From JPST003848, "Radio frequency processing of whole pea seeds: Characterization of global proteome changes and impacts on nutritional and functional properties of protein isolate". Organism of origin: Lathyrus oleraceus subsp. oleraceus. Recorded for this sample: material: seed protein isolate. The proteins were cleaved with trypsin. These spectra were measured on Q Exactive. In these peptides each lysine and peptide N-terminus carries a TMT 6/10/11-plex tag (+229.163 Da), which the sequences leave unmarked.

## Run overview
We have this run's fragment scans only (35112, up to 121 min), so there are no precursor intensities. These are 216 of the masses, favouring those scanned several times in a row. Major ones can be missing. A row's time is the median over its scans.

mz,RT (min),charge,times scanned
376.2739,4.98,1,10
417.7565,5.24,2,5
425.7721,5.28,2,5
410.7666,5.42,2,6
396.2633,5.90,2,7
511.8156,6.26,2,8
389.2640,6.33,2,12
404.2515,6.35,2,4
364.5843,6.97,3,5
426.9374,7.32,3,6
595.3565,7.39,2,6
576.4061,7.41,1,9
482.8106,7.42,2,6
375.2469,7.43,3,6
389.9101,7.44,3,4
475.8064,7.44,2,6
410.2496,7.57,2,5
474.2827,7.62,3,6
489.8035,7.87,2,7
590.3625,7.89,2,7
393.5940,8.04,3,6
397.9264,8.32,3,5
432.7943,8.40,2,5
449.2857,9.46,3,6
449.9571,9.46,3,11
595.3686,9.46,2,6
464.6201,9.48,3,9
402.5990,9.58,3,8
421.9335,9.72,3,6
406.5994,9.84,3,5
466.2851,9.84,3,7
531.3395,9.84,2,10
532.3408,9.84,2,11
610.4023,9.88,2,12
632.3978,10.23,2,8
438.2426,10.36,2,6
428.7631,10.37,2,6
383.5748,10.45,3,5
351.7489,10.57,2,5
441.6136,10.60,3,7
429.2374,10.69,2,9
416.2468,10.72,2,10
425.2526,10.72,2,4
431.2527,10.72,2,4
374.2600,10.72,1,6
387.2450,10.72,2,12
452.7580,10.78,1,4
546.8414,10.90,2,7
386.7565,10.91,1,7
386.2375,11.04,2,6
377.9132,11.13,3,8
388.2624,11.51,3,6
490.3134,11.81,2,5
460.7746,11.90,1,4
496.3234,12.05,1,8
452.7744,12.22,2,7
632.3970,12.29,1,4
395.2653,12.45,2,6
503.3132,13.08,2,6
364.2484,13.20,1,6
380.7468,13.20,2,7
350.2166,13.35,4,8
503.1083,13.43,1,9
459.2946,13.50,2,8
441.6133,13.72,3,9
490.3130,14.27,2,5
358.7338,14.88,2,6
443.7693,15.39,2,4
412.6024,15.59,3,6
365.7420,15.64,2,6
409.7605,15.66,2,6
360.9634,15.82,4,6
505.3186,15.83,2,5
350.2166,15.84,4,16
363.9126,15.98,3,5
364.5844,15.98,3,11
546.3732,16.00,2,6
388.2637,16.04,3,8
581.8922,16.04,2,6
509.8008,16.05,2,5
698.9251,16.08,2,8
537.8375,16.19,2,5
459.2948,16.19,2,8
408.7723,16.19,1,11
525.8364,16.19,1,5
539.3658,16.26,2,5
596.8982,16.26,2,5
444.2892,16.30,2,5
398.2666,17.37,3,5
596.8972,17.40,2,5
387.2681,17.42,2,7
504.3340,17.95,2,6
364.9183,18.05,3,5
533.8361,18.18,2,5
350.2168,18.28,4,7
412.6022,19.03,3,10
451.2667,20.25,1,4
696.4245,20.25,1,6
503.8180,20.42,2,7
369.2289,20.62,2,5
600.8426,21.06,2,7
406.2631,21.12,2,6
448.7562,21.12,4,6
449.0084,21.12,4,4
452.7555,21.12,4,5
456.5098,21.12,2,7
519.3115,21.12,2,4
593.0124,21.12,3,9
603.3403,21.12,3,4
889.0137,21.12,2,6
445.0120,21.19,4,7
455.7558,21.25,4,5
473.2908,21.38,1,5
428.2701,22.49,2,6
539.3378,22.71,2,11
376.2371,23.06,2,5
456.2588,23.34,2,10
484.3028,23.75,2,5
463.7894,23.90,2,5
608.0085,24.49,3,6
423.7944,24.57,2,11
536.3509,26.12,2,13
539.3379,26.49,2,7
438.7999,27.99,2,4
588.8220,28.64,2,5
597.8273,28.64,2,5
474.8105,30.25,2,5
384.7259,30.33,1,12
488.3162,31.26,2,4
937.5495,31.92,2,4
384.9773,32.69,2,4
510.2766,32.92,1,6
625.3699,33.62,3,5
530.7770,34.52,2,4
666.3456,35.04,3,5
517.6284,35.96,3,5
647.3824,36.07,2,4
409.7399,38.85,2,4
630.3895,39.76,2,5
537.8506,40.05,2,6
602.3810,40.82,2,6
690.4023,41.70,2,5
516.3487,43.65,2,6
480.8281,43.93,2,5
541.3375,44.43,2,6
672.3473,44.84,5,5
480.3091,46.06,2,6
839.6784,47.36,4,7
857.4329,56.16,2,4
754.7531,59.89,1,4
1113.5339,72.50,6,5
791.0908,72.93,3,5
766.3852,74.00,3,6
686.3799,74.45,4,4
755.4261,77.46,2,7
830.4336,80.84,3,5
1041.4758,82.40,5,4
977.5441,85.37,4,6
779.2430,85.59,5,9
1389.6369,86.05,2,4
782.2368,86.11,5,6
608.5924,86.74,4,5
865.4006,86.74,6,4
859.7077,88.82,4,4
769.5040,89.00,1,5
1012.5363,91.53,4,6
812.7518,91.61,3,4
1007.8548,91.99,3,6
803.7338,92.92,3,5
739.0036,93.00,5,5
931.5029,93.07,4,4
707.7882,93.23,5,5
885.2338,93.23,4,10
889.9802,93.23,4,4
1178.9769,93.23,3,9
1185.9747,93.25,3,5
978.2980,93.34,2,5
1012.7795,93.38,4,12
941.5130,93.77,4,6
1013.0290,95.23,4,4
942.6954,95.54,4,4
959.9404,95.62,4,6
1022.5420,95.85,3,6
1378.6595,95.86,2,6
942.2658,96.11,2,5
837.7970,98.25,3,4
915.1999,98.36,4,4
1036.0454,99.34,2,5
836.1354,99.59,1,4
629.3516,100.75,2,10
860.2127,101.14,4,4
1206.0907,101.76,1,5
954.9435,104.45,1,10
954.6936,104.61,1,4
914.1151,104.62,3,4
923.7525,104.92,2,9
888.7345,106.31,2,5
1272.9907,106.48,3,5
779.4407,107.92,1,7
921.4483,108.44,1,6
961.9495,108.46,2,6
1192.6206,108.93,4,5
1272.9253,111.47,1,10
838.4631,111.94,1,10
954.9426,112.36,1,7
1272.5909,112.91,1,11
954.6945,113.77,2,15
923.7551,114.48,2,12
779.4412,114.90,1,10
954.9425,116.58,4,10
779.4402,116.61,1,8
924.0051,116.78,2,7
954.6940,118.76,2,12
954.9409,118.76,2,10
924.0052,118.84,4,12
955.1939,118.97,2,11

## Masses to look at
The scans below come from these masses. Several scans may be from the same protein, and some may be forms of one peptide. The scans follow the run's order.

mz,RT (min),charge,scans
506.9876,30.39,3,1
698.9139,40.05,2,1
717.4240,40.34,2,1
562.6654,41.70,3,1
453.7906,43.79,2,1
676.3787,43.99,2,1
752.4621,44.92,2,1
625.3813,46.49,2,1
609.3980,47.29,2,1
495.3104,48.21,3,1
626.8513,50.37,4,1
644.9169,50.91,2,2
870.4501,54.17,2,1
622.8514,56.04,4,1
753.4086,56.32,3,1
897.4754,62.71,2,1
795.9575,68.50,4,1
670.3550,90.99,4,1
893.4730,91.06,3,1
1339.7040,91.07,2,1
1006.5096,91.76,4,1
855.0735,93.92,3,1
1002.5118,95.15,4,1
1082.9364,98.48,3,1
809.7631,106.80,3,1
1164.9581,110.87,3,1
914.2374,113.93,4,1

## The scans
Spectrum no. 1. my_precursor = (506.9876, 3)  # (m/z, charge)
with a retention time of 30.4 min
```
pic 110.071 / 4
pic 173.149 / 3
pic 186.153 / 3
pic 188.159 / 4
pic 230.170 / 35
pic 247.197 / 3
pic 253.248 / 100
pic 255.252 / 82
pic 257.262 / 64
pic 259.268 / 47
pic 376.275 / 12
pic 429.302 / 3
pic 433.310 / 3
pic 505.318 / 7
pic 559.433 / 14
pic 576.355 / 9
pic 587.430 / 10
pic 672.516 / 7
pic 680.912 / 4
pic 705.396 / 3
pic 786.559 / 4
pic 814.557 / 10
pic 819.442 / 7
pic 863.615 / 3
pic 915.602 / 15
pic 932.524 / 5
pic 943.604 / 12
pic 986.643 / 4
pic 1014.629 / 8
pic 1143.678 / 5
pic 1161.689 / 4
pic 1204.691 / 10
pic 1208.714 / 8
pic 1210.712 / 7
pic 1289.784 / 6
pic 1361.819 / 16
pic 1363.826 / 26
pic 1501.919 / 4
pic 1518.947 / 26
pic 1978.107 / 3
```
Hits:
* KLNEAEK, firm
Fragment annotation: cleaved tag = 230.170, parent = 1518.947, a4 = 915.602, a1 = 559.433, b4 = 943.604, y1 = 376.275, b3 = 814.557, b1 = 587.430, y3 = 576.355, b5 = 1014.629, a2 = 672.516, y5 = 819.442, y2 = 505.318, y6 = 932.524, b6 = 1143.678, a3 = 786.559, a5 = 986.643, y4 = 705.396

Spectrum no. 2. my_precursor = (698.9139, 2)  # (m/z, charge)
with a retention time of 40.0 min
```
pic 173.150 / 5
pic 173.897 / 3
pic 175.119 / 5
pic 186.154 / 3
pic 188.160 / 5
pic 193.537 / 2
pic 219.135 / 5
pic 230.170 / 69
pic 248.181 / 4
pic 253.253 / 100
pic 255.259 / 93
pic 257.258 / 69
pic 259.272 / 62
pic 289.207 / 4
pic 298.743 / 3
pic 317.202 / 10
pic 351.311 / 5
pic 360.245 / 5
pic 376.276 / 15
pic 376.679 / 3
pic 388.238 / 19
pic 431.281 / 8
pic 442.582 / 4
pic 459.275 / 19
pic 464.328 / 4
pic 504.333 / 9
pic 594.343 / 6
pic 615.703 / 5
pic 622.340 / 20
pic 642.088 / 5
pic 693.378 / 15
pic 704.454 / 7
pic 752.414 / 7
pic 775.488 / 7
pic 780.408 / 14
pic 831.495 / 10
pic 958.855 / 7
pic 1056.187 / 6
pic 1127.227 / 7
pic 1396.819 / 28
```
Hits:
* SAAYASLQK, firm
Fragment annotation: cleaved tag = 230.170, parent = 1396.819, b4 = 622.340, b3 = 459.275, b2 = 388.238, b5 = 693.378, y1 = 376.276, b6 = 780.408, b1 = 317.202, y2 = 504.333, a3 = 431.281, y4 = 704.454, a6 = 752.414, y5 = 775.488, a4 = 594.343, a2 = 360.245, a1 = 289.207

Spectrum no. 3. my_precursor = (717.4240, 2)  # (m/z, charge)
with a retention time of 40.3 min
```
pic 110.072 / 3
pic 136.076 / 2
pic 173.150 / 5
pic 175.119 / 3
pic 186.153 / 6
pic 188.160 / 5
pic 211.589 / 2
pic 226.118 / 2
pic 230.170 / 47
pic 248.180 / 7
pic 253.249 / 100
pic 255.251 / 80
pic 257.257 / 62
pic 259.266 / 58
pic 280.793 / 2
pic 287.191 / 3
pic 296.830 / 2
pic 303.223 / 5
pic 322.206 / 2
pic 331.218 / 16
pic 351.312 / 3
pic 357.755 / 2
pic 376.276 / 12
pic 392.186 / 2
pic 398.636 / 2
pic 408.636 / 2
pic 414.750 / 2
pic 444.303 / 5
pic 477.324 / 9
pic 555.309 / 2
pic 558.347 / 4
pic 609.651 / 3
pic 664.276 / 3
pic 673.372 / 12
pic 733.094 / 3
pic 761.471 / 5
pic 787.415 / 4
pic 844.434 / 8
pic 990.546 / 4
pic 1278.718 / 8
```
Hits:
* TLNDNGITK, firm
Fragment annotation: cleaved tag = 230.170, b1 = 331.218, y1 = 376.276, b4 = 673.372, y2 = 477.324, b6 = 844.434, b2 = 444.303, a1 = 303.223, y5 = 761.471, y7 = 990.546, b3 = 558.347, b5 = 787.415

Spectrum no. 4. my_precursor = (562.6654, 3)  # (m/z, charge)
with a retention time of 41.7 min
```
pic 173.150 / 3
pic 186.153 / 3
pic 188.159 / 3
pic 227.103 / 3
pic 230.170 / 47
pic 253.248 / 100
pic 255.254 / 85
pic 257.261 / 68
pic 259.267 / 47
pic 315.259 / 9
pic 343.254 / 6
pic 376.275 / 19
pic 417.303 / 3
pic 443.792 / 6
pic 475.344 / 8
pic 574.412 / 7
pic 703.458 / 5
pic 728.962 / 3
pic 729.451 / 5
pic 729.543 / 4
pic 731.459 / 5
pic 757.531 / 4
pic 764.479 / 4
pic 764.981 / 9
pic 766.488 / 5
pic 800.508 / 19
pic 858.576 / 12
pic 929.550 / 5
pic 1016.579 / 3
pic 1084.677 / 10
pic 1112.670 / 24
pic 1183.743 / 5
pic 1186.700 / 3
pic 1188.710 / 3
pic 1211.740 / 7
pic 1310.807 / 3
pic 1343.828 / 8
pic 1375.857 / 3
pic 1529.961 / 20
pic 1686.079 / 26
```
Hits:
* EKGNEFFK, speculative
Fragment annotation: cleaved tag = 230.170, y1 = 376.275, b5 = 1016.579
Likely co-fragmented peptide: IGKEPEVVK/3 at m/z 562.70, with y2 = 475.344, y3 = 574.412, y4 = 703.458, b3 = 757.531, y5 = 800.508, y6 = 929.550, b6 = 1112.670, b7 = 1211.740, b8 = 1310.807, y8 = 1343.828

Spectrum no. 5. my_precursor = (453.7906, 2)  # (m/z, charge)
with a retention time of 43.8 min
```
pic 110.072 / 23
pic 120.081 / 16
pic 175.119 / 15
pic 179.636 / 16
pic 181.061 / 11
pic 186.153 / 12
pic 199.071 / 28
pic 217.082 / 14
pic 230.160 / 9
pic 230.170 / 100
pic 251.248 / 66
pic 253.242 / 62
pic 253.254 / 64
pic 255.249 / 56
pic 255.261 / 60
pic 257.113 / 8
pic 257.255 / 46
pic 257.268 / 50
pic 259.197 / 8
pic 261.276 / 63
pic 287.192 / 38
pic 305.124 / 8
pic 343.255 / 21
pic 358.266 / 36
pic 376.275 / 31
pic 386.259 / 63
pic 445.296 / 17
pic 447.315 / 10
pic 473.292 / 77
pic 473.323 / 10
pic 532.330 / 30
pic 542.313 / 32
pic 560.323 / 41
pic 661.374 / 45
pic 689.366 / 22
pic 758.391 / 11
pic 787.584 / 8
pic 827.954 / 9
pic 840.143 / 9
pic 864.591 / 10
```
Hits: no peptide assigned

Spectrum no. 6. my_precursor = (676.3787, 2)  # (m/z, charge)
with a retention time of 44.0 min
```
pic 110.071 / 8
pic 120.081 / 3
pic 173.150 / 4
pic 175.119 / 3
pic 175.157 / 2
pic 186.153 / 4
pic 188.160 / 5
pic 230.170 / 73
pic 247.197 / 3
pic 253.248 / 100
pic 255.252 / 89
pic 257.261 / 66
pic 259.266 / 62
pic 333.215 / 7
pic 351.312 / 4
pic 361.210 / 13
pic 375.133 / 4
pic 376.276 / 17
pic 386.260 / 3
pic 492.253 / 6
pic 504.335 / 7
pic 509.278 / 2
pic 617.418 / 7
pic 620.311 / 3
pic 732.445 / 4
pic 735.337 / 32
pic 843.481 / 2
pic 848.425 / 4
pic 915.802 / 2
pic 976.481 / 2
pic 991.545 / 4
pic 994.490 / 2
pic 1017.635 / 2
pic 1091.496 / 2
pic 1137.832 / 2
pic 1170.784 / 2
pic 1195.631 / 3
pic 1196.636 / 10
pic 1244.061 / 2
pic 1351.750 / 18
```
Hits:
* MMQDIQK, firm
Fragment annotation: cleaved tag = 230.170, b4 = 735.337, parent = 1351.750, y1 = 376.276, b1 = 361.210, y3 = 617.418, y2 = 504.335, a1 = 333.215, b2 = 492.253, y6 = 991.545, y4 = 732.445, b5 = 848.425, b3 = 620.311, b6 = 976.481, y5-NH3 = 843.481

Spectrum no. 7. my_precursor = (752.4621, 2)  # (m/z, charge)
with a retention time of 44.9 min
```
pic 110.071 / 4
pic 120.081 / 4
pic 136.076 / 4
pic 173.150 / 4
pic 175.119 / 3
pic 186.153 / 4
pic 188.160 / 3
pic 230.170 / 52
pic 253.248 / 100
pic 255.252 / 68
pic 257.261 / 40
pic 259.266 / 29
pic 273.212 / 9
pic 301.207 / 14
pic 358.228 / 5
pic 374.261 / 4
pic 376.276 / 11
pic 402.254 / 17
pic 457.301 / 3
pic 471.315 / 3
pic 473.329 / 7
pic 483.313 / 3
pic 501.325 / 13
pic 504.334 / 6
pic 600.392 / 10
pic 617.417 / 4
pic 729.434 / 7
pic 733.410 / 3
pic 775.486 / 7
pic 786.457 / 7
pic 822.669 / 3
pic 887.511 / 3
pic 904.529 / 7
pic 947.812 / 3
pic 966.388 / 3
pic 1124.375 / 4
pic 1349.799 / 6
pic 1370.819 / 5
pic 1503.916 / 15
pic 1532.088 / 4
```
Hits:
* ATVVEGTIQK, firm
Fragment annotation: cleaved tag = 230.170, b2 = 402.254, parent = 1503.916, b1 = 301.207, b3 = 501.325, y1 = 376.276, b4 = 600.392, a1 = 273.212, a3 = 473.329, y6 = 904.529, y5 = 775.486, b6 = 786.457, b5 = 729.434, y2 = 504.334, a2 = 374.261, y3 = 617.417, b3-H2O = 483.313, b7 = 887.511

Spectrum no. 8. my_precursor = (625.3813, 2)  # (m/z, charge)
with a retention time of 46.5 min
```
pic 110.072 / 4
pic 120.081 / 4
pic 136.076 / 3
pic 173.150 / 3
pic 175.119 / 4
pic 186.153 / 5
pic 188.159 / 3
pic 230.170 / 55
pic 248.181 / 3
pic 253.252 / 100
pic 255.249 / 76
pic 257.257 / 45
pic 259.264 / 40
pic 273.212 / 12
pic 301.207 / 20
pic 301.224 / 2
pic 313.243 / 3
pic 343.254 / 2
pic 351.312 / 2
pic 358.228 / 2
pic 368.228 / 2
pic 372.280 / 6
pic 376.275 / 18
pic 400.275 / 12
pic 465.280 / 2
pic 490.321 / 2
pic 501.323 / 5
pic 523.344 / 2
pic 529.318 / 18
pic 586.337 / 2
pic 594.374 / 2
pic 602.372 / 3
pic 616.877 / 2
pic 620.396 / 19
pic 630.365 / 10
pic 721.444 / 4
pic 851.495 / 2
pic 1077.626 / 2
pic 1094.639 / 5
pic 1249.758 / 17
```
Hits:
* AVETPFK, good
Fragment annotation: cleaved tag = 230.170, b1 = 301.207, y3 = 620.396, y1 = 376.275, b3 = 529.318, parent = 1249.758, a1 = 273.212, b2 = 400.275, b4 = 630.365, a2 = 372.280, a3 = 501.323, imm(F) = 120.081, y4 = 721.444, a4 = 602.372, y2 = 523.344

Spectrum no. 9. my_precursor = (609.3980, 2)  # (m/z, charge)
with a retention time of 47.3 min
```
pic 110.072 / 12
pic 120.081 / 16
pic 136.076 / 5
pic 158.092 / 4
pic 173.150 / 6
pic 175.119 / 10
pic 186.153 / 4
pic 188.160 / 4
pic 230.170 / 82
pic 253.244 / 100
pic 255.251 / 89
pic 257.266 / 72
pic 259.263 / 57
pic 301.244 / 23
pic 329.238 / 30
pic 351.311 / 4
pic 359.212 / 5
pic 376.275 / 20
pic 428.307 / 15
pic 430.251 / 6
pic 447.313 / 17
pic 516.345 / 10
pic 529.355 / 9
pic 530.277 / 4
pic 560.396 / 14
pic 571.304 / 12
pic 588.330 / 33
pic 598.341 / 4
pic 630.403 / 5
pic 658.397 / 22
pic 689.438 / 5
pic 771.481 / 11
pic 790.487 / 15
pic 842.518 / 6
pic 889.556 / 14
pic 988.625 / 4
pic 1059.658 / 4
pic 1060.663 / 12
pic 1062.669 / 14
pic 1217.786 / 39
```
Hits:
* VVTELAK, firm
Fragment annotation: cleaved tag = 230.170, parent = 1217.786, b1 = 329.238, a1 = 301.244, b4 = 658.397, y1 = 376.275, y2 = 447.313, b2 = 428.307, y5 = 790.487, y6 = 889.556, y3 = 560.396, b5 = 771.481, b3 = 529.355, b6 = 842.518, y4 = 689.438, a4 = 630.403

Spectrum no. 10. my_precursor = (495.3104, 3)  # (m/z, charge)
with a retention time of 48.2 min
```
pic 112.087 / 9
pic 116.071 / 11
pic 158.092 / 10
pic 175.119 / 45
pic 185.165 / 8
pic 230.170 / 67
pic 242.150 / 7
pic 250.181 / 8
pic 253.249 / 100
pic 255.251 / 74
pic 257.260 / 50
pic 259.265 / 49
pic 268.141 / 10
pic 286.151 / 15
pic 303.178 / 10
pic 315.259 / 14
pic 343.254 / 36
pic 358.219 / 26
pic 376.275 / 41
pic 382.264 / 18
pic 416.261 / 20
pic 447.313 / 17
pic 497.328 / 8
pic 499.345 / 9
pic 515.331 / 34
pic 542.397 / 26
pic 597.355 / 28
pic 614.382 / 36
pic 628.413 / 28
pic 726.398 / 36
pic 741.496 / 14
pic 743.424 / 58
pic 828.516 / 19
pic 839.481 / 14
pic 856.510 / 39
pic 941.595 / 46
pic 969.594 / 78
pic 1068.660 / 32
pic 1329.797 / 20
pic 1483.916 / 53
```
Hits:
* IRDEILVIQR, firm
Fragment annotation: b6 = 969.594, cleaved tag = 230.170, b4 = 743.424, parent = 1483.916, a6 = 941.595, y1 = 175.119, b5 = 856.510, b3 = 614.382, b4-NH3 = 726.398, b1 = 343.254, y4 = 515.331, b7 = 1068.660, b3-NH3 = 597.355, y5 = 628.413, y3 = 416.261, a5 = 828.516, y2-NH3 = 286.151, b5-NH3 = 839.481, a1 = 315.259, y6 = 741.496, y2 = 303.178, y1-NH3 = 158.092, imm(R-NH3) = 112.087, b2^2+ = 250.181, int. IQ = 242.150

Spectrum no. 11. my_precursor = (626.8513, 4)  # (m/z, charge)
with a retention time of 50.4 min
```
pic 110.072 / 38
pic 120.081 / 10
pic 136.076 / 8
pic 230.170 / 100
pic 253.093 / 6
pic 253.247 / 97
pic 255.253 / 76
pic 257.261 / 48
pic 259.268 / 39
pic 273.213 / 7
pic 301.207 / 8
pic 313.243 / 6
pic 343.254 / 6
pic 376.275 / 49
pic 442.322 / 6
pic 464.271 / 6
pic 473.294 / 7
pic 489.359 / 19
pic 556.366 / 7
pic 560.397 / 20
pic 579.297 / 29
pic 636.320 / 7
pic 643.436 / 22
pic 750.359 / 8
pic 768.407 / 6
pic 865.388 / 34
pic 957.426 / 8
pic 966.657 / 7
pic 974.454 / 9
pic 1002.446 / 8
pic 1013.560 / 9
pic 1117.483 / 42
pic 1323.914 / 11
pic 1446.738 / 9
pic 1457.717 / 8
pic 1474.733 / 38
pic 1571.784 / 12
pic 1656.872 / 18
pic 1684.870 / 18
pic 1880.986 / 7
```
Hits:
* AYDGNDHDKPLLM[+15.9949]AIK, firm
Fragment annotation: cleaved tag = 230.170, y1 = 376.275, b8 = 1117.483, b9 = 1474.733, imm(H) = 110.072, b6 = 865.388, b3 = 579.297, y4-CH4SO = 643.436, y3 = 560.397, y2 = 489.359, a11 = 1656.872, b11 = 1684.870, b10 = 1571.784, y8-CH4SO = 1323.914, a9 = 1446.738, a7 = 974.454, b1 = 301.207, b7 = 1002.446, b5 = 750.359, imm(Y) = 136.076, b9-NH3 = 1457.717, int. DK = 473.294, a1 = 273.213, b4 = 636.320, b13-CH4SO = 1880.986, y7-CH4SO = 966.657, b2 = 464.271, int. DH = 253.093

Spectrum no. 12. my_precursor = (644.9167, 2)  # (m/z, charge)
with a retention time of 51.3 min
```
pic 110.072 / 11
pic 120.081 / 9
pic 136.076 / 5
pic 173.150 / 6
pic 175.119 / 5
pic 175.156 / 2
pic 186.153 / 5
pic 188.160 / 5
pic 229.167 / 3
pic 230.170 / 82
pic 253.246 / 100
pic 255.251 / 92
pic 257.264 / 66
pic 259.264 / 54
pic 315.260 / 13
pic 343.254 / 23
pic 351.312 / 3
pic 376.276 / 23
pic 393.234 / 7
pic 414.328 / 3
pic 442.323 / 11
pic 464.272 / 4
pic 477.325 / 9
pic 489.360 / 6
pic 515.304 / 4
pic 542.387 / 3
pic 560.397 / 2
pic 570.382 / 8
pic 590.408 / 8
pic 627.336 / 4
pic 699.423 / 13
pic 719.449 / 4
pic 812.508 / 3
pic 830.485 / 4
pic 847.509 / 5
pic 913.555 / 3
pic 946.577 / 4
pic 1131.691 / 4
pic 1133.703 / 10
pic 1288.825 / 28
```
Hits:
* LVQELTK, firm
Fragment annotation: cleaved tag = 230.170, parent = 1288.825, b1 = 343.254, y1 = 376.276, a1 = 315.260, b4 = 699.423, b2 = 442.323, y2 = 477.325, b3 = 570.382, y3 = 590.408, y5 = 847.509, y6 = 946.577, y4 = 719.449, y5-NH3 = 830.485, a2 = 414.328, b5 = 812.508, a3 = 542.387, b6 = 913.555

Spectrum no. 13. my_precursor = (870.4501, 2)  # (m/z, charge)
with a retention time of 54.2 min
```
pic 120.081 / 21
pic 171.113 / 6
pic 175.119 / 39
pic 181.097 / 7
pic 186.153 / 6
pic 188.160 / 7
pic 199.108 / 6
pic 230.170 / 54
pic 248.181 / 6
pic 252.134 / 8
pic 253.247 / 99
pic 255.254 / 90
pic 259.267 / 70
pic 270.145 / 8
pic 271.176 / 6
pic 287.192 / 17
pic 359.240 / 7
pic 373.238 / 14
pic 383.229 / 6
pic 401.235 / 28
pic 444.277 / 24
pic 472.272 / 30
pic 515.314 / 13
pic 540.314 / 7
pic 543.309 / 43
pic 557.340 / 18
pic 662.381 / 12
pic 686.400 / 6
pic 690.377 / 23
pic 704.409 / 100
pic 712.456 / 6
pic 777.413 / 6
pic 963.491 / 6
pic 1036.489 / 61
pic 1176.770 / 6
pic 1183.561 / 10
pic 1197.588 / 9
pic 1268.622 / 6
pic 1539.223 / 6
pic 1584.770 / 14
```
Hits:
* GNAAFSSGDFPTAIR, firm
Fragment annotation: y6 = 704.409, b9 = 1036.489, cleaved tag = 230.170, b4 = 543.309, y1 = 175.119, b3 = 472.272, b2 = 401.235, a3 = 444.277, b5 = 690.377, imm(F) = 120.081, y5 = 557.340, b1 = 287.192, a2 = 373.238, a4 = 515.314, a5 = 662.381, b10 = 1183.561, y11 = 1197.588, int. PTA-H2O = 252.134, int. PTA = 270.145, int. PT-H2O = 181.097, y5-NH3 = 540.314, y3 = 359.240, b6 = 777.413, y9 = 963.491, int. PT-CO = 171.113, int. PTAI = 383.229, y6-H2O = 686.400, int. PT = 199.108, y12 = 1268.622, y2-NH3 = 271.176

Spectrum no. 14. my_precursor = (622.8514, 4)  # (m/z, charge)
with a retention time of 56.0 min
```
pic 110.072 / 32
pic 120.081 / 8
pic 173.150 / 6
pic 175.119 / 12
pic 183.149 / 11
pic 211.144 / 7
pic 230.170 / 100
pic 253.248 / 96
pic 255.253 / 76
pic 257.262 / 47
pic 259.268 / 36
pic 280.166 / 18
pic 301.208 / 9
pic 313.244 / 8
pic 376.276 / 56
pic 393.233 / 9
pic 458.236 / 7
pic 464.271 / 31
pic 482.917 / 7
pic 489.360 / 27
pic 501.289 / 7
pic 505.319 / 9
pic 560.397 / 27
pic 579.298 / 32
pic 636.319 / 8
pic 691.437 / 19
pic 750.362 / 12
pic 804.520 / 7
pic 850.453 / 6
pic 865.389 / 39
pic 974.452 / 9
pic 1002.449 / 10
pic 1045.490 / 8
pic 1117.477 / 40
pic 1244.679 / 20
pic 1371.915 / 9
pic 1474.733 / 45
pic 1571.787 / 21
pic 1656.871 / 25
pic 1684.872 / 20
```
Compared with scan 11, the neutral mass is about 16.00 Da lighter. Shared peaks include that scan's b7, b8, b9, b10, b11, y1, y2 and y3.
Hits:
* AYDGNDHDKPLLMAIK, firm
Fragment annotation: cleaved tag = 230.170, y1 = 376.276, b9 = 1474.733, b8 = 1117.477, b6 = 865.389, imm(H) = 110.072, b3 = 579.298, b2 = 464.271, y2 = 489.360, y3 = 560.397, a11 = 1656.871, b10 = 1571.787, b11 = 1684.872, y4 = 691.437, b5 = 750.362, int. PL-CO = 183.149, b7 = 1002.449, a7 = 974.452, b1 = 301.208, y8 = 1371.915, b4 = 636.319, y5 = 804.520, int. PL = 211.144

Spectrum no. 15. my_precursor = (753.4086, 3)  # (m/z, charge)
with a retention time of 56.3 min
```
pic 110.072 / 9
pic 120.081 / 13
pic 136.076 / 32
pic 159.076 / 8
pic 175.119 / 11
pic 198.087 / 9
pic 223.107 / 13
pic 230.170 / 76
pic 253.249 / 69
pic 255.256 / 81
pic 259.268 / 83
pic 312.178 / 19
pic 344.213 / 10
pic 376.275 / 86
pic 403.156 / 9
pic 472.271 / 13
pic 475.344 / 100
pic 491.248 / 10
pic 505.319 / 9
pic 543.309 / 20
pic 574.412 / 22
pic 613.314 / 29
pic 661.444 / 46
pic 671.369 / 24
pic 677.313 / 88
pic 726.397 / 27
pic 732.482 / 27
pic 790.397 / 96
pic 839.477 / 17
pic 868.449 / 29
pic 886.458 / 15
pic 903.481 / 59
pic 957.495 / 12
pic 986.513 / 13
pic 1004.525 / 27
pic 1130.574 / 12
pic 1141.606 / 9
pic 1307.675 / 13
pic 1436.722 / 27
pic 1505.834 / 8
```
Hits:
* NM[+15.9949]GEILTSGGASYASVVK, firm
Fragment annotation: y2 = 475.344, b5 = 790.397, b4 = 677.313, y1 = 376.275, cleaved tag = 230.170, b6 = 903.481, y4 = 661.444, imm(Y) = 136.076, b4-CH4SO = 613.314, y13-NH3^2+ = 726.397, y5 = 732.482, b7 = 1004.525, y3 = 574.412, b6-CH4SO = 839.477, b6-NH3 = 886.458, b7-H2O = 986.513, b9-H2O = 1130.574, b2 = 491.248, b1 = 344.213, b10-CH4SO = 1141.606, int. AS = 159.076

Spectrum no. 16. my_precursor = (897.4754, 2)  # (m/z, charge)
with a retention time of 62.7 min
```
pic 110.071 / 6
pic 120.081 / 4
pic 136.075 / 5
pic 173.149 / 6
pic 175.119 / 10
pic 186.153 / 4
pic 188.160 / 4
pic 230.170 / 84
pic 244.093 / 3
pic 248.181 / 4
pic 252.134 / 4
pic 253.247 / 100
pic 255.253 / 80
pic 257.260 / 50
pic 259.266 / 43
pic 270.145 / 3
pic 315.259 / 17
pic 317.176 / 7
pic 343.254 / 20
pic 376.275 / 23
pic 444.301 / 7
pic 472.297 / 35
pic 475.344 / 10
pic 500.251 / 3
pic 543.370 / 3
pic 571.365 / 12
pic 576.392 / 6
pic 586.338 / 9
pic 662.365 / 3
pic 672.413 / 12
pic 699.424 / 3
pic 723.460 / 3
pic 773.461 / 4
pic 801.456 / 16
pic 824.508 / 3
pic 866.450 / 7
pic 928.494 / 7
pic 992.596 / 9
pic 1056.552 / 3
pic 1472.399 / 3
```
Hits:
* IENINDQYWTLR, firm
Fragment annotation: cleaved tag = 230.170, b2 = 472.297, b1 = 343.254, a1 = 315.259, y1 = 175.119, b3 = 586.338, y6 = 866.450, b6 = 928.494, a2 = 444.301, imm(Y) = 136.075, b4 = 699.424, b7 = 1056.552
Likely co-fragmented peptide: IEVTEPATFTVK/2 at m/z 897.03, with y1 = 376.275, y2 = 475.344, b3 = 571.365, y3 = 576.392, b4 = 672.413, y4 = 723.460, b5 = 801.456, y5 = 824.508, y7 = 992.596

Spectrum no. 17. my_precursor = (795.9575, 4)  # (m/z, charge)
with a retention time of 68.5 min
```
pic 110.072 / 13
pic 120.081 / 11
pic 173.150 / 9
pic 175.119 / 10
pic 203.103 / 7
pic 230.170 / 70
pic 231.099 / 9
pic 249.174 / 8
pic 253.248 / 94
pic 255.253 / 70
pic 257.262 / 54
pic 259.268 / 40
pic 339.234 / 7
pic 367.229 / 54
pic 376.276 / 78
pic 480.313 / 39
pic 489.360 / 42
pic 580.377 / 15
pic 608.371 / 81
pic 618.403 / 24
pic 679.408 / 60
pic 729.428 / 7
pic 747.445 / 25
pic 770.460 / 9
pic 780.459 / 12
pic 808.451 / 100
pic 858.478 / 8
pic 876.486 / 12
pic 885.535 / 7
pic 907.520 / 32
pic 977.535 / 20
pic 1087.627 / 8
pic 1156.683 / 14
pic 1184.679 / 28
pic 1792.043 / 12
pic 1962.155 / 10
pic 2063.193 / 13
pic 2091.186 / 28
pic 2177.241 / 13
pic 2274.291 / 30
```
Hits:
* HIQAEVPPLRPPVQLGEITEEELK, firm
Fragment annotation: b5 = 808.451, b3 = 608.371, y1 = 376.276, cleaved tag = 230.170, b4 = 679.408, b1 = 367.229, y2 = 489.360, b2 = 480.313, b6 = 907.520, y18 = 2274.291, b17 = 2091.186, y4 = 747.445, y3 = 618.403, y6 = 977.535, a3 = 580.377, a17 = 2063.193, y17 = 2177.241, imm(H) = 110.072, y5 = 876.486, b14 = 1792.043, a5 = 780.459, b16 = 1962.155, int. TE = 231.099, y21^3+ = 858.478, int. TE-CO = 203.103, a1 = 339.234, y4-H2O = 729.428

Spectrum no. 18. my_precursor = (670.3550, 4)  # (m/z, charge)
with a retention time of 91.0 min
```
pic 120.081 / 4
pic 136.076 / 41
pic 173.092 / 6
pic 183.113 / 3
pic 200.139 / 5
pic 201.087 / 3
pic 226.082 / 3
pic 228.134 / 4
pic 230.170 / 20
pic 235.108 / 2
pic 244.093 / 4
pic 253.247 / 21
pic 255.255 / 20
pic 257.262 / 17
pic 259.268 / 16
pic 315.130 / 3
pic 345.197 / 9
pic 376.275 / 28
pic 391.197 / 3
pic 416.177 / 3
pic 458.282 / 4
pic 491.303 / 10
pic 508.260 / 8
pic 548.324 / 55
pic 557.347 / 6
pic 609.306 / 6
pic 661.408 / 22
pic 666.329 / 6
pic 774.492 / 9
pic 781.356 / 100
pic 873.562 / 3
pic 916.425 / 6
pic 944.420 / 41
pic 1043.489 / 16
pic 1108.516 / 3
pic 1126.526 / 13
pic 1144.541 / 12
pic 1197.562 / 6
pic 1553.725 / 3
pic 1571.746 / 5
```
Hits:
* DYTGDYVTAENLYAVILGDK, firm
Fragment annotation: b5 = 781.356, y3 = 548.324, b6 = 944.420, imm(Y) = 136.076, y1 = 376.275, y4 = 661.408, cleaved tag = 230.170, b7 = 1043.489, b8-H2O = 1126.526, b8 = 1144.541, y2 = 491.303, b1 = 345.197, y5 = 774.492, b2 = 508.260, a6 = 916.425, b3 = 609.306, b9-H2O = 1197.562, b4 = 666.329, int. TA = 173.092, b12 = 1571.746, int. NL-CO = 200.139, int. EN = 244.093, int. NL = 228.134, y6 = 873.562, int. AEN = 315.130, int. TAEN = 416.177, int. AE = 201.087, int. NLY = 391.197, b12-H2O = 1553.725, int. EN-H2O = 226.082, int. YA = 235.108

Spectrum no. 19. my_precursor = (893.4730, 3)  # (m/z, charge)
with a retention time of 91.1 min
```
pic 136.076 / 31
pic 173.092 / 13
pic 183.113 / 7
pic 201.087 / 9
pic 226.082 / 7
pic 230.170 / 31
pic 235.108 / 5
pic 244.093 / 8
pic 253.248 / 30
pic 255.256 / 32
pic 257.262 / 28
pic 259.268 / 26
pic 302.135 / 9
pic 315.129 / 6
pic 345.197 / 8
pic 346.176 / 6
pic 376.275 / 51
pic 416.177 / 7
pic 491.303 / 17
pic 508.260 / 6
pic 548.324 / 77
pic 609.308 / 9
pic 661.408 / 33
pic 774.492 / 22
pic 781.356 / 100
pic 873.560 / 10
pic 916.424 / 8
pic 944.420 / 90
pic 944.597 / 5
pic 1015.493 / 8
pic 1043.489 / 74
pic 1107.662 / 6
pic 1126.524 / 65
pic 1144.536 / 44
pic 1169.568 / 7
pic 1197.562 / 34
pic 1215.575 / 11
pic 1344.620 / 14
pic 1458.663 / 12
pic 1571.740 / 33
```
The same neutral mass as scan 18, at another charge and at about the same time. Recurring here: scan 18's b8, b12, y1, y2, y3, y4, y5 and y6.
Hits:
* DYTGDYVTAENLYAVILGDK, firm
Fragment annotation: b5 = 781.356, b6 = 944.420, y3 = 548.324, b7 = 1043.489, b8-H2O = 1126.524, y1 = 376.275, b8 = 1144.536, b9-H2O = 1197.562, b12 = 1571.740, y4 = 661.408, cleaved tag = 230.170, imm(Y) = 136.076, y5 = 774.492, y2 = 491.303, b10 = 1344.620, int. TA = 173.092, b11 = 1458.663, b9 = 1215.575, y6 = 873.560, int. TAE = 302.135, int. AE = 201.087, b3 = 609.308, int. EN = 244.093, b1 = 345.197, a7 = 1015.493, a6 = 916.424, int. TAEN = 416.177, int. EN-H2O = 226.082, y8 = 1107.662, int. AEN = 315.129, b2 = 508.260, int. YA = 235.108, y7 = 944.597

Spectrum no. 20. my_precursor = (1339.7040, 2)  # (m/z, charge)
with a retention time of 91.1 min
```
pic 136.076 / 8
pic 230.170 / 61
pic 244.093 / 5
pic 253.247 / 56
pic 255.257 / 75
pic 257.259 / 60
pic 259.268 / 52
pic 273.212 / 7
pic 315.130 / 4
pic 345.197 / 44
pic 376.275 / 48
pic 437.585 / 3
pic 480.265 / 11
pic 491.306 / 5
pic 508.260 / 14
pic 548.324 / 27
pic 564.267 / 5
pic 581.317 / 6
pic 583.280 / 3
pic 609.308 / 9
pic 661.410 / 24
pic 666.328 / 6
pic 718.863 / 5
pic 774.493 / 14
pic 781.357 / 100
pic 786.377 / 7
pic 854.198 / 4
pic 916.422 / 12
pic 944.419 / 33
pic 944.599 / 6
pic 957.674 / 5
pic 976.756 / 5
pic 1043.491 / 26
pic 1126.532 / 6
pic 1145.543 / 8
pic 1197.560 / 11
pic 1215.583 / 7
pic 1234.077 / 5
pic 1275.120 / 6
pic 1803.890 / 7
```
Same neutral mass as scan 18, in a different charge state and at about the same time. The peaks in common include that scan's b5, b6, b7, y1, y2, y3, y4 and y5.
Hits:
* DYTGDYVTAENLYAVILGDK, firm
Fragment annotation: b5 = 781.357, cleaved tag = 230.170, y1 = 376.275, b1 = 345.197, b6 = 944.419, y3 = 548.324, b7 = 1043.491, y4 = 661.410, b2 = 508.260, y5 = 774.493, a6 = 916.422, b9-H2O = 1197.560, a2 = 480.265, b3 = 609.308, imm(Y) = 136.076, b9 = 1215.583, b4 = 666.328, y7 = 944.599, b8-H2O = 1126.532, a3 = 581.317, int. EN = 244.093, y2 = 491.306, int. AEN = 315.130

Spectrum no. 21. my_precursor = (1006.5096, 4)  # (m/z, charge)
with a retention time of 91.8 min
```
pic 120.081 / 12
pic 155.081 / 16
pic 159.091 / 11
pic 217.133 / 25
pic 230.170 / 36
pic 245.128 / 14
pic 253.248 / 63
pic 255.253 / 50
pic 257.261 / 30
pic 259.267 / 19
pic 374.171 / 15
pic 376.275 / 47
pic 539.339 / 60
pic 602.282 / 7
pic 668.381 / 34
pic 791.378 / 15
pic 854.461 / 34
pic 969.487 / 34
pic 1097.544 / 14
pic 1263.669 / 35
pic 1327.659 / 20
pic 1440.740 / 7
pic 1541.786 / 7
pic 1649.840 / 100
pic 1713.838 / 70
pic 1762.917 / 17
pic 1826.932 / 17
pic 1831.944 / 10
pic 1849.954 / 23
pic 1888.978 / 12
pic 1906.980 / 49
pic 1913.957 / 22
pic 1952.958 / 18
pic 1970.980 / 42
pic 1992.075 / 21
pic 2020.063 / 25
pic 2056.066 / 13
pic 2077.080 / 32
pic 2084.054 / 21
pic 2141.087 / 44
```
Hits:
* M[+15.9949]SFEDKDLTGDISGLGPFELDALQDWEYK, firm
Fragment annotation: b11-CH4SO = 1649.840, b11 = 1713.838, y2 = 539.339, b14-CH4SO = 1906.980, y1 = 376.275, b16 = 2141.087, b14 = 1970.980, cleaved tag = 230.170, b7-CH4SO = 1263.669, y4 = 854.461, y3 = 668.381, y5 = 969.487, b16-CH4SO = 2077.080, b15-CH4SO = 2020.063, int. PF-CO = 217.133, b13-CH4SO = 1849.954, b13 = 1913.957, b15 = 2084.054, b7 = 1327.659, b14-H2O = 1952.958, b12-CH4SO = 1762.917, b12 = 1826.932, int. GP = 155.081, b5-CH4SO = 791.378, int. PFE = 374.171, y6 = 1097.544, int. PF = 245.128, a15 = 2056.066, imm(F) = 120.081, imm(W) = 159.091, int. PFELD = 602.282, b9 = 1541.786, b8 = 1440.740

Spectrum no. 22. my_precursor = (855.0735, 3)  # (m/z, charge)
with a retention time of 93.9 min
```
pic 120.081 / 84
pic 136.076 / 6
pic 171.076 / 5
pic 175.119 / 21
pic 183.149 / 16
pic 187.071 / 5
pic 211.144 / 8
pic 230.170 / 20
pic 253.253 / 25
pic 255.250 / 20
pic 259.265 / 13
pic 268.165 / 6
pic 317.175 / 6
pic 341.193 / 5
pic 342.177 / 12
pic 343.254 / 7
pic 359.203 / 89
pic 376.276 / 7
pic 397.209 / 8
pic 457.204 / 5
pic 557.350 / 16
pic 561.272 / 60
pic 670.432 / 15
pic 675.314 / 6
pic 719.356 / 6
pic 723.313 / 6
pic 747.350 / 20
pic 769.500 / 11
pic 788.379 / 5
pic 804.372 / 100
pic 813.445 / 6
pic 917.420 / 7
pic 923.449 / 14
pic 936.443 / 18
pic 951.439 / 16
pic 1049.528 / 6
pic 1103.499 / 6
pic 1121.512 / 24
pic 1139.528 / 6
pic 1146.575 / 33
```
Hits:
* ESDWGFTSFMPLGELYDPSR, firm
Fragment annotation: b5 = 804.372, y3 = 359.203, imm(F) = 120.081, b3 = 561.272, y10 = 1146.575, b8-H2O = 1121.512, y1 = 175.119, cleaved tag = 230.170, b4 = 747.350, y8 = 936.443, b6 = 951.439, int. PL-CO = 183.149, a6 = 923.449, y3-NH3 = 342.177, int. PLGE = 397.209, int. PL = 211.144, b8 = 1139.528, y9 = 1049.528, int. PLG = 268.165, a4 = 719.356, imm(Y) = 136.076, y3-H2O = 341.193, int. GE = 187.071, y4-NH3 = 457.204

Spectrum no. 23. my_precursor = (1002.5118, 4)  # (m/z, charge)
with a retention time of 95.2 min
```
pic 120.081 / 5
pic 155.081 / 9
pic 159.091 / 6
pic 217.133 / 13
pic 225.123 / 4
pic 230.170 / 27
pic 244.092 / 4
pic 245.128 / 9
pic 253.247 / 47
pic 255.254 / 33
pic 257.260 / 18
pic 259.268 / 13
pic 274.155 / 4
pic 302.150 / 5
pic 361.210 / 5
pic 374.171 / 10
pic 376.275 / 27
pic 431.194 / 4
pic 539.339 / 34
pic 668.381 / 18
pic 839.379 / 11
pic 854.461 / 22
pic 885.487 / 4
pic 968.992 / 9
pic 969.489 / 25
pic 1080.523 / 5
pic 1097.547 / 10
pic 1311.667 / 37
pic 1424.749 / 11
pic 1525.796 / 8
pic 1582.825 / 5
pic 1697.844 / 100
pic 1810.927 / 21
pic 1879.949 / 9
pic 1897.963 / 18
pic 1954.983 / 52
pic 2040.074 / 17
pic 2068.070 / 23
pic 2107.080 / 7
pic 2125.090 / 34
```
Relative to scan 21, this peptide measures about 15.99 Da lighter. Shared peaks include scan 21's y1, y2, y3, y4, y5 and y6. Moved by the same mass: that scan's b7 to 1311.667, b8 to 1424.749, b9 to 1525.796, b11 to 1697.844, b12 to 1810.927.
Hits:
* MSFEDKDLTGDISGLGPFELDALQDWEYK, firm
Fragment annotation: b11 = 1697.844, b14 = 1954.983, b7 = 1311.667, b16 = 2125.090, y2 = 539.339, y1 = 376.275, cleaved tag = 230.170, y5 = 969.489, b15 = 2068.070, y4 = 854.461, b12 = 1810.927, y3 = 668.381, b13 = 1897.963, a15 = 2040.074, int. PF-CO = 217.133, b8 = 1424.749, b5 = 839.379, int. PFE = 374.171, y6 = 1097.547, int. GP = 155.081, b14-H2O^2+ = 968.992, int. PF = 245.128, b13-H2O = 1879.949, b9 = 1525.796, b16-H2O = 2107.080, imm(W) = 159.091, imm(F) = 120.081, y6-NH3 = 1080.523, int. GPF = 302.150, b1 = 361.210, b10 = 1582.825, int. QD = 244.092, int. GPFE = 431.194

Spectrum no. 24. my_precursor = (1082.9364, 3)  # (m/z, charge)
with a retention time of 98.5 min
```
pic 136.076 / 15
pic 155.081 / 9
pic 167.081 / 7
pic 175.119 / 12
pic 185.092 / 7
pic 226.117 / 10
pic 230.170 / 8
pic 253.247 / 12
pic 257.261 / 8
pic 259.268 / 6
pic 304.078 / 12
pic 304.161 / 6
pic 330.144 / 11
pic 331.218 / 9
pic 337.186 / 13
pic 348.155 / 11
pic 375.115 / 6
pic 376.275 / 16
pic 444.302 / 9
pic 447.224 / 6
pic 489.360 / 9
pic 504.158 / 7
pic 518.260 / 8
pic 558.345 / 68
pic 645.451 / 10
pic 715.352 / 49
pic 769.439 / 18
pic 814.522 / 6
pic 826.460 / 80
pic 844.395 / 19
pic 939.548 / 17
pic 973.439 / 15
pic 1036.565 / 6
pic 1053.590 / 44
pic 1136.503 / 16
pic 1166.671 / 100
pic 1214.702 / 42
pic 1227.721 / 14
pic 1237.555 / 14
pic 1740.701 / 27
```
Hits:
* ILSSIASAGNAIEELYGTPQDIEGVIK, tentative
Fragment annotation: b11 = 1214.702, y1 = 376.275, imm(Y) = 136.076, y9 = 1227.721, y4 = 645.451, y2 = 489.360, cleaved tag = 230.170, b6 = 814.522

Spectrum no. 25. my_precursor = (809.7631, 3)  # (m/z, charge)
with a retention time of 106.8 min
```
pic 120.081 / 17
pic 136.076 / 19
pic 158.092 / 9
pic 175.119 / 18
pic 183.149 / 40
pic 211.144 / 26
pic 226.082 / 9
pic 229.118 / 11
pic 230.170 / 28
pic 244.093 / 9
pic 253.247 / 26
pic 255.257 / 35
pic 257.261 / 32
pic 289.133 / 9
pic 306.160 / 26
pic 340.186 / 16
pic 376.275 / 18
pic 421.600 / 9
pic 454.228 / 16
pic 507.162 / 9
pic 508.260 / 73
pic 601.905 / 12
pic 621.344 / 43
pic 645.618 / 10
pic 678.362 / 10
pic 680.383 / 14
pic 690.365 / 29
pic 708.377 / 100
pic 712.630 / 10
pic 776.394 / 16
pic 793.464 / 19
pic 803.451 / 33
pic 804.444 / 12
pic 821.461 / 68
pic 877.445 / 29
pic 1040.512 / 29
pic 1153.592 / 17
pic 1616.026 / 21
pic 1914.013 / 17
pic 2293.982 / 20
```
Hits:
* YDLSIPLENLYTIVEEMR, firm
Fragment annotation: b4 = 708.377, b2 = 508.260, b5 = 821.461, b3 = 621.344, int. IP-CO = 183.149, b5-H2O = 803.451, b4-H2O = 690.365, y7 = 877.445, y8 = 1040.512, cleaved tag = 230.170, y2 = 306.160, int. IP = 211.144, a5 = 793.464, imm(Y) = 136.076, y1 = 175.119, y9 = 1153.592, int. PLE = 340.186, y6 = 776.394, int. PLEN = 454.228, a4 = 680.383, int. DL = 229.118, y1-NH3 = 158.092, int. EN = 244.093, y2-NH3 = 289.133, int. EN-H2O = 226.082

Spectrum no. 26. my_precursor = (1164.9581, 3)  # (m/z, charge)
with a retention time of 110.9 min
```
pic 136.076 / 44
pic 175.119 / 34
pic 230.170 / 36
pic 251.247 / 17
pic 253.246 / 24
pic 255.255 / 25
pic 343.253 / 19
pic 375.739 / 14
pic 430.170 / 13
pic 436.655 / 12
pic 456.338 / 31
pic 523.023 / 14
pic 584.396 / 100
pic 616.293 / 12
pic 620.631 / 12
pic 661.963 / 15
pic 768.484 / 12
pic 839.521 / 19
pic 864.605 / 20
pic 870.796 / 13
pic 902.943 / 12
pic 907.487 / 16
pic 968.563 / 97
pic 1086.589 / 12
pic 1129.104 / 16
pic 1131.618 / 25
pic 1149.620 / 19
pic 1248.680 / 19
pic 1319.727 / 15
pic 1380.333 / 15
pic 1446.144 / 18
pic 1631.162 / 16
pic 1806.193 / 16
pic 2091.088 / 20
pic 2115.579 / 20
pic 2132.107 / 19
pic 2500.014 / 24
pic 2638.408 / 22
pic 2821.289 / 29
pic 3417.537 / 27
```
Hits:
* ILQPSAEYLGSSLGVENWAVEIFTEEIIR, good
Fragment annotation: b3 = 584.396, b7 = 968.563, imm(Y) = 136.076, cleaved tag = 230.170, y1 = 175.119, b2 = 456.338, b8 = 1131.618, y10 = 1248.680, b6 = 839.521, y9 = 1149.620, b1 = 343.253, y7 = 907.487, y11 = 1319.727, int. ENW = 430.170, b5 = 768.484

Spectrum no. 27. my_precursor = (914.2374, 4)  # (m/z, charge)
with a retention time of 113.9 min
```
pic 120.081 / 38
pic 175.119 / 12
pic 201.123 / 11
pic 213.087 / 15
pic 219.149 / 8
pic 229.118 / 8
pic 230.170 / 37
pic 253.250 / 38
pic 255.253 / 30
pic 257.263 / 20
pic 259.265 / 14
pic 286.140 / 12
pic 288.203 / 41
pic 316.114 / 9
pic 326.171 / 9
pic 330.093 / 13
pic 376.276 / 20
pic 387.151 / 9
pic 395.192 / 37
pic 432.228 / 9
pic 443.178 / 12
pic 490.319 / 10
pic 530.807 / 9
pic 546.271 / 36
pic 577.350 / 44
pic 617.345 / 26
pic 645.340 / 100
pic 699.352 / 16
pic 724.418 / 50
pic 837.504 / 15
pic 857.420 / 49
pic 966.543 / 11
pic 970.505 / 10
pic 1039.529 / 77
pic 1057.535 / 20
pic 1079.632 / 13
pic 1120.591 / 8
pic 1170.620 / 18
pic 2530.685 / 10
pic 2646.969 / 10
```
Hits:
* SDNVPDLSLFVGDLAADVTDSTLLEIFSNK, good
Fragment annotation: b4 = 645.340, b8-H2O = 1039.529, y4 = 724.418, b6 = 857.420, y3 = 577.350, imm(F) = 120.081, cleaved tag = 230.170, b3 = 546.271, a4 = 617.345, y1 = 376.276, b8 = 1057.535, b9 = 1170.620, y5 = 837.504, int. PD = 213.087, y7 = 1079.632, int. GDL = 286.140, y6 = 966.543, int. LS = 201.123, y2 = 490.319, b7 = 970.505, int. PDL = 326.171, b2 = 432.228, int. DL = 229.118

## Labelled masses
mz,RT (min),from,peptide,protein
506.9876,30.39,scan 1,KLNEAEK,Hsp70-Hsp90 organizing protein 2 (A0A9D4YIN8)
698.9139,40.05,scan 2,SAAYASLQK,Hsp70-Hsp90 organizing protein 2 (A0A9D4YIN8)
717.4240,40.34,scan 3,TLNDNGITK,Alpha-glucan water dikinase 1 (A0A9D4XFA3)
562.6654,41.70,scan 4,EKGNEFFK (only a guess),"Hsp70-Hsp90 organizing protein 2 (A0A9D4YIN8), if the peptide is right"
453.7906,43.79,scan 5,unassigned,-
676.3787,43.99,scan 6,MMQDIQK,Hsp70-Hsp90 organizing protein 2 (A0A9D4YIN8)
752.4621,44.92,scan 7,ATVVEGTIQK,ubiquitinyl hydrolase 1 (A0A9D4Y5Y5)
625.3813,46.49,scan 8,AVETPFK,Alpha-glucan water dikinase 1 (A0A9D4XFA3)
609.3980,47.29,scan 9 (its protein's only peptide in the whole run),VVTELAK,Dienelactone hydrolase domain-containing protein (A0A9D4XAN3) (rests on one peptide)
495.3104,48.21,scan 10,IRDEILVIQR,Alpha-glucan water dikinase 1 (A0A9D4XFA3)
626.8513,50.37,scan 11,AYDGNDHDKPLLM[+15.9949]AIK,Membrane steroid-binding protein 1 (A0A9D4WCW2)
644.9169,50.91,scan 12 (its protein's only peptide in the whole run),LVQELTK,ArsA/GET3 Anion-transporting ATPase-like domain-containing protein (A0A9D4XJF3) (rests on one peptide)
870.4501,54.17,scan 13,GNAAFSSGDFPTAIR,Hsp70-Hsp90 organizing protein 2 (A0A9D4YIN8)
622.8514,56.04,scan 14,AYDGNDHDKPLLMAIK,Membrane steroid-binding protein 1 (A0A9D4WCW2)
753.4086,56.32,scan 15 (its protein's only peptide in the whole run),NM[+15.9949]GEILTSGGASYASVVK,Uncharacterized protein (A0A9D5AJ66) (rests on one peptide)
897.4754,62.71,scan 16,IENINDQYWTLR,ubiquitinyl hydrolase 1 (A0A9D4Y5Y5)
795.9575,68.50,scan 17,HIQAEVPPLRPPVQLGEITEEELK,Membrane steroid-binding protein 1 (A0A9D4WCW2)
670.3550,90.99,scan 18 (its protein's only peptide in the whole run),DYTGDYVTAENLYAVILGDK,Legumain prodomain domain-containing protein (A0A9D4XBT9) (rests on one peptide)
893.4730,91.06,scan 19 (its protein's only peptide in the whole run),DYTGDYVTAENLYAVILGDK,Legumain prodomain domain-containing protein (A0A9D4XBT9) (rests on one peptide)
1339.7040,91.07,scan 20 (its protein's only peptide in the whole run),DYTGDYVTAENLYAVILGDK,Legumain prodomain domain-containing protein (A0A9D4XBT9) (rests on one peptide)
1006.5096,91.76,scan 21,M[+15.9949]SFEDKDLTGDISGLGPFELDALQDWEYK,Membrane steroid-binding protein 1 (A0A9D4WCW2)
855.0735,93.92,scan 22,ESDWGFTSFMPLGELYDPSR,ubiquitinyl hydrolase 1 (A0A9D4Y5Y5)
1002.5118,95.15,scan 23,MSFEDKDLTGDISGLGPFELDALQDWEYK,Membrane steroid-binding protein 1 (A0A9D4WCW2)
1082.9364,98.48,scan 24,ILSSIASAGNAIEELYGTPQDIEGVIK (uncertain),"Alpha-glucan water dikinase 1 (A0A9D4XFA3), if the peptide is right"
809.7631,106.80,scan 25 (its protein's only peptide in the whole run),YDLSIPLENLYTIVEEMR,D-2-hydroxyglutarate dehydrogenase (A0A9D5BCG0) (rests on one peptide)
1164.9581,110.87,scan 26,ILQPSAEYLGSSLGVENWAVEIFTEEIIR,Alpha-glucan water dikinase 1 (A0A9D4XFA3)
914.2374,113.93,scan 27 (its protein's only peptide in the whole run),SDNVPDLSLFVGDLAADVTDSTLLEIFSNK,Polyadenylate-binding protein rbp47c (A0A9D4WMN4) (rests on one peptide)

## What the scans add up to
- Scans 1, 2, 6 and 13: 4 peptides of Hsp70-Hsp90 organizing protein 2 (KIW84_025240, A0A9D4YIN8). These scans cover residues 9-23, 43-51, 163-169 and 369-375 of its 580 residues. Scan 4 may belong here too.
- Scans 3, 8, 10 and 26: 4 peptides of Alpha-glucan water dikinase 1 (KIW84_043385, A0A9D4XFA3). These scans cover residues 502-508, 685-694, 741-749 and 967-995 of its 1480 residues. Scan 24 may belong here too.
- Scans 7, 16 and 22: 3 peptides of ubiquitinyl hydrolase 1 (KIW84_020771, A0A9D4Y5Y5). These scans cover residues 180-199, 333-342 and 1003-1014 of its 1152 residues.
- Scans 11, 14, 17, 21 and 23: 3 peptides of Membrane steroid-binding protein 1 (KIW84_065398, A0A9D4WCW2). These scans cover residues 57-96 and 130-158 of its 220 residues.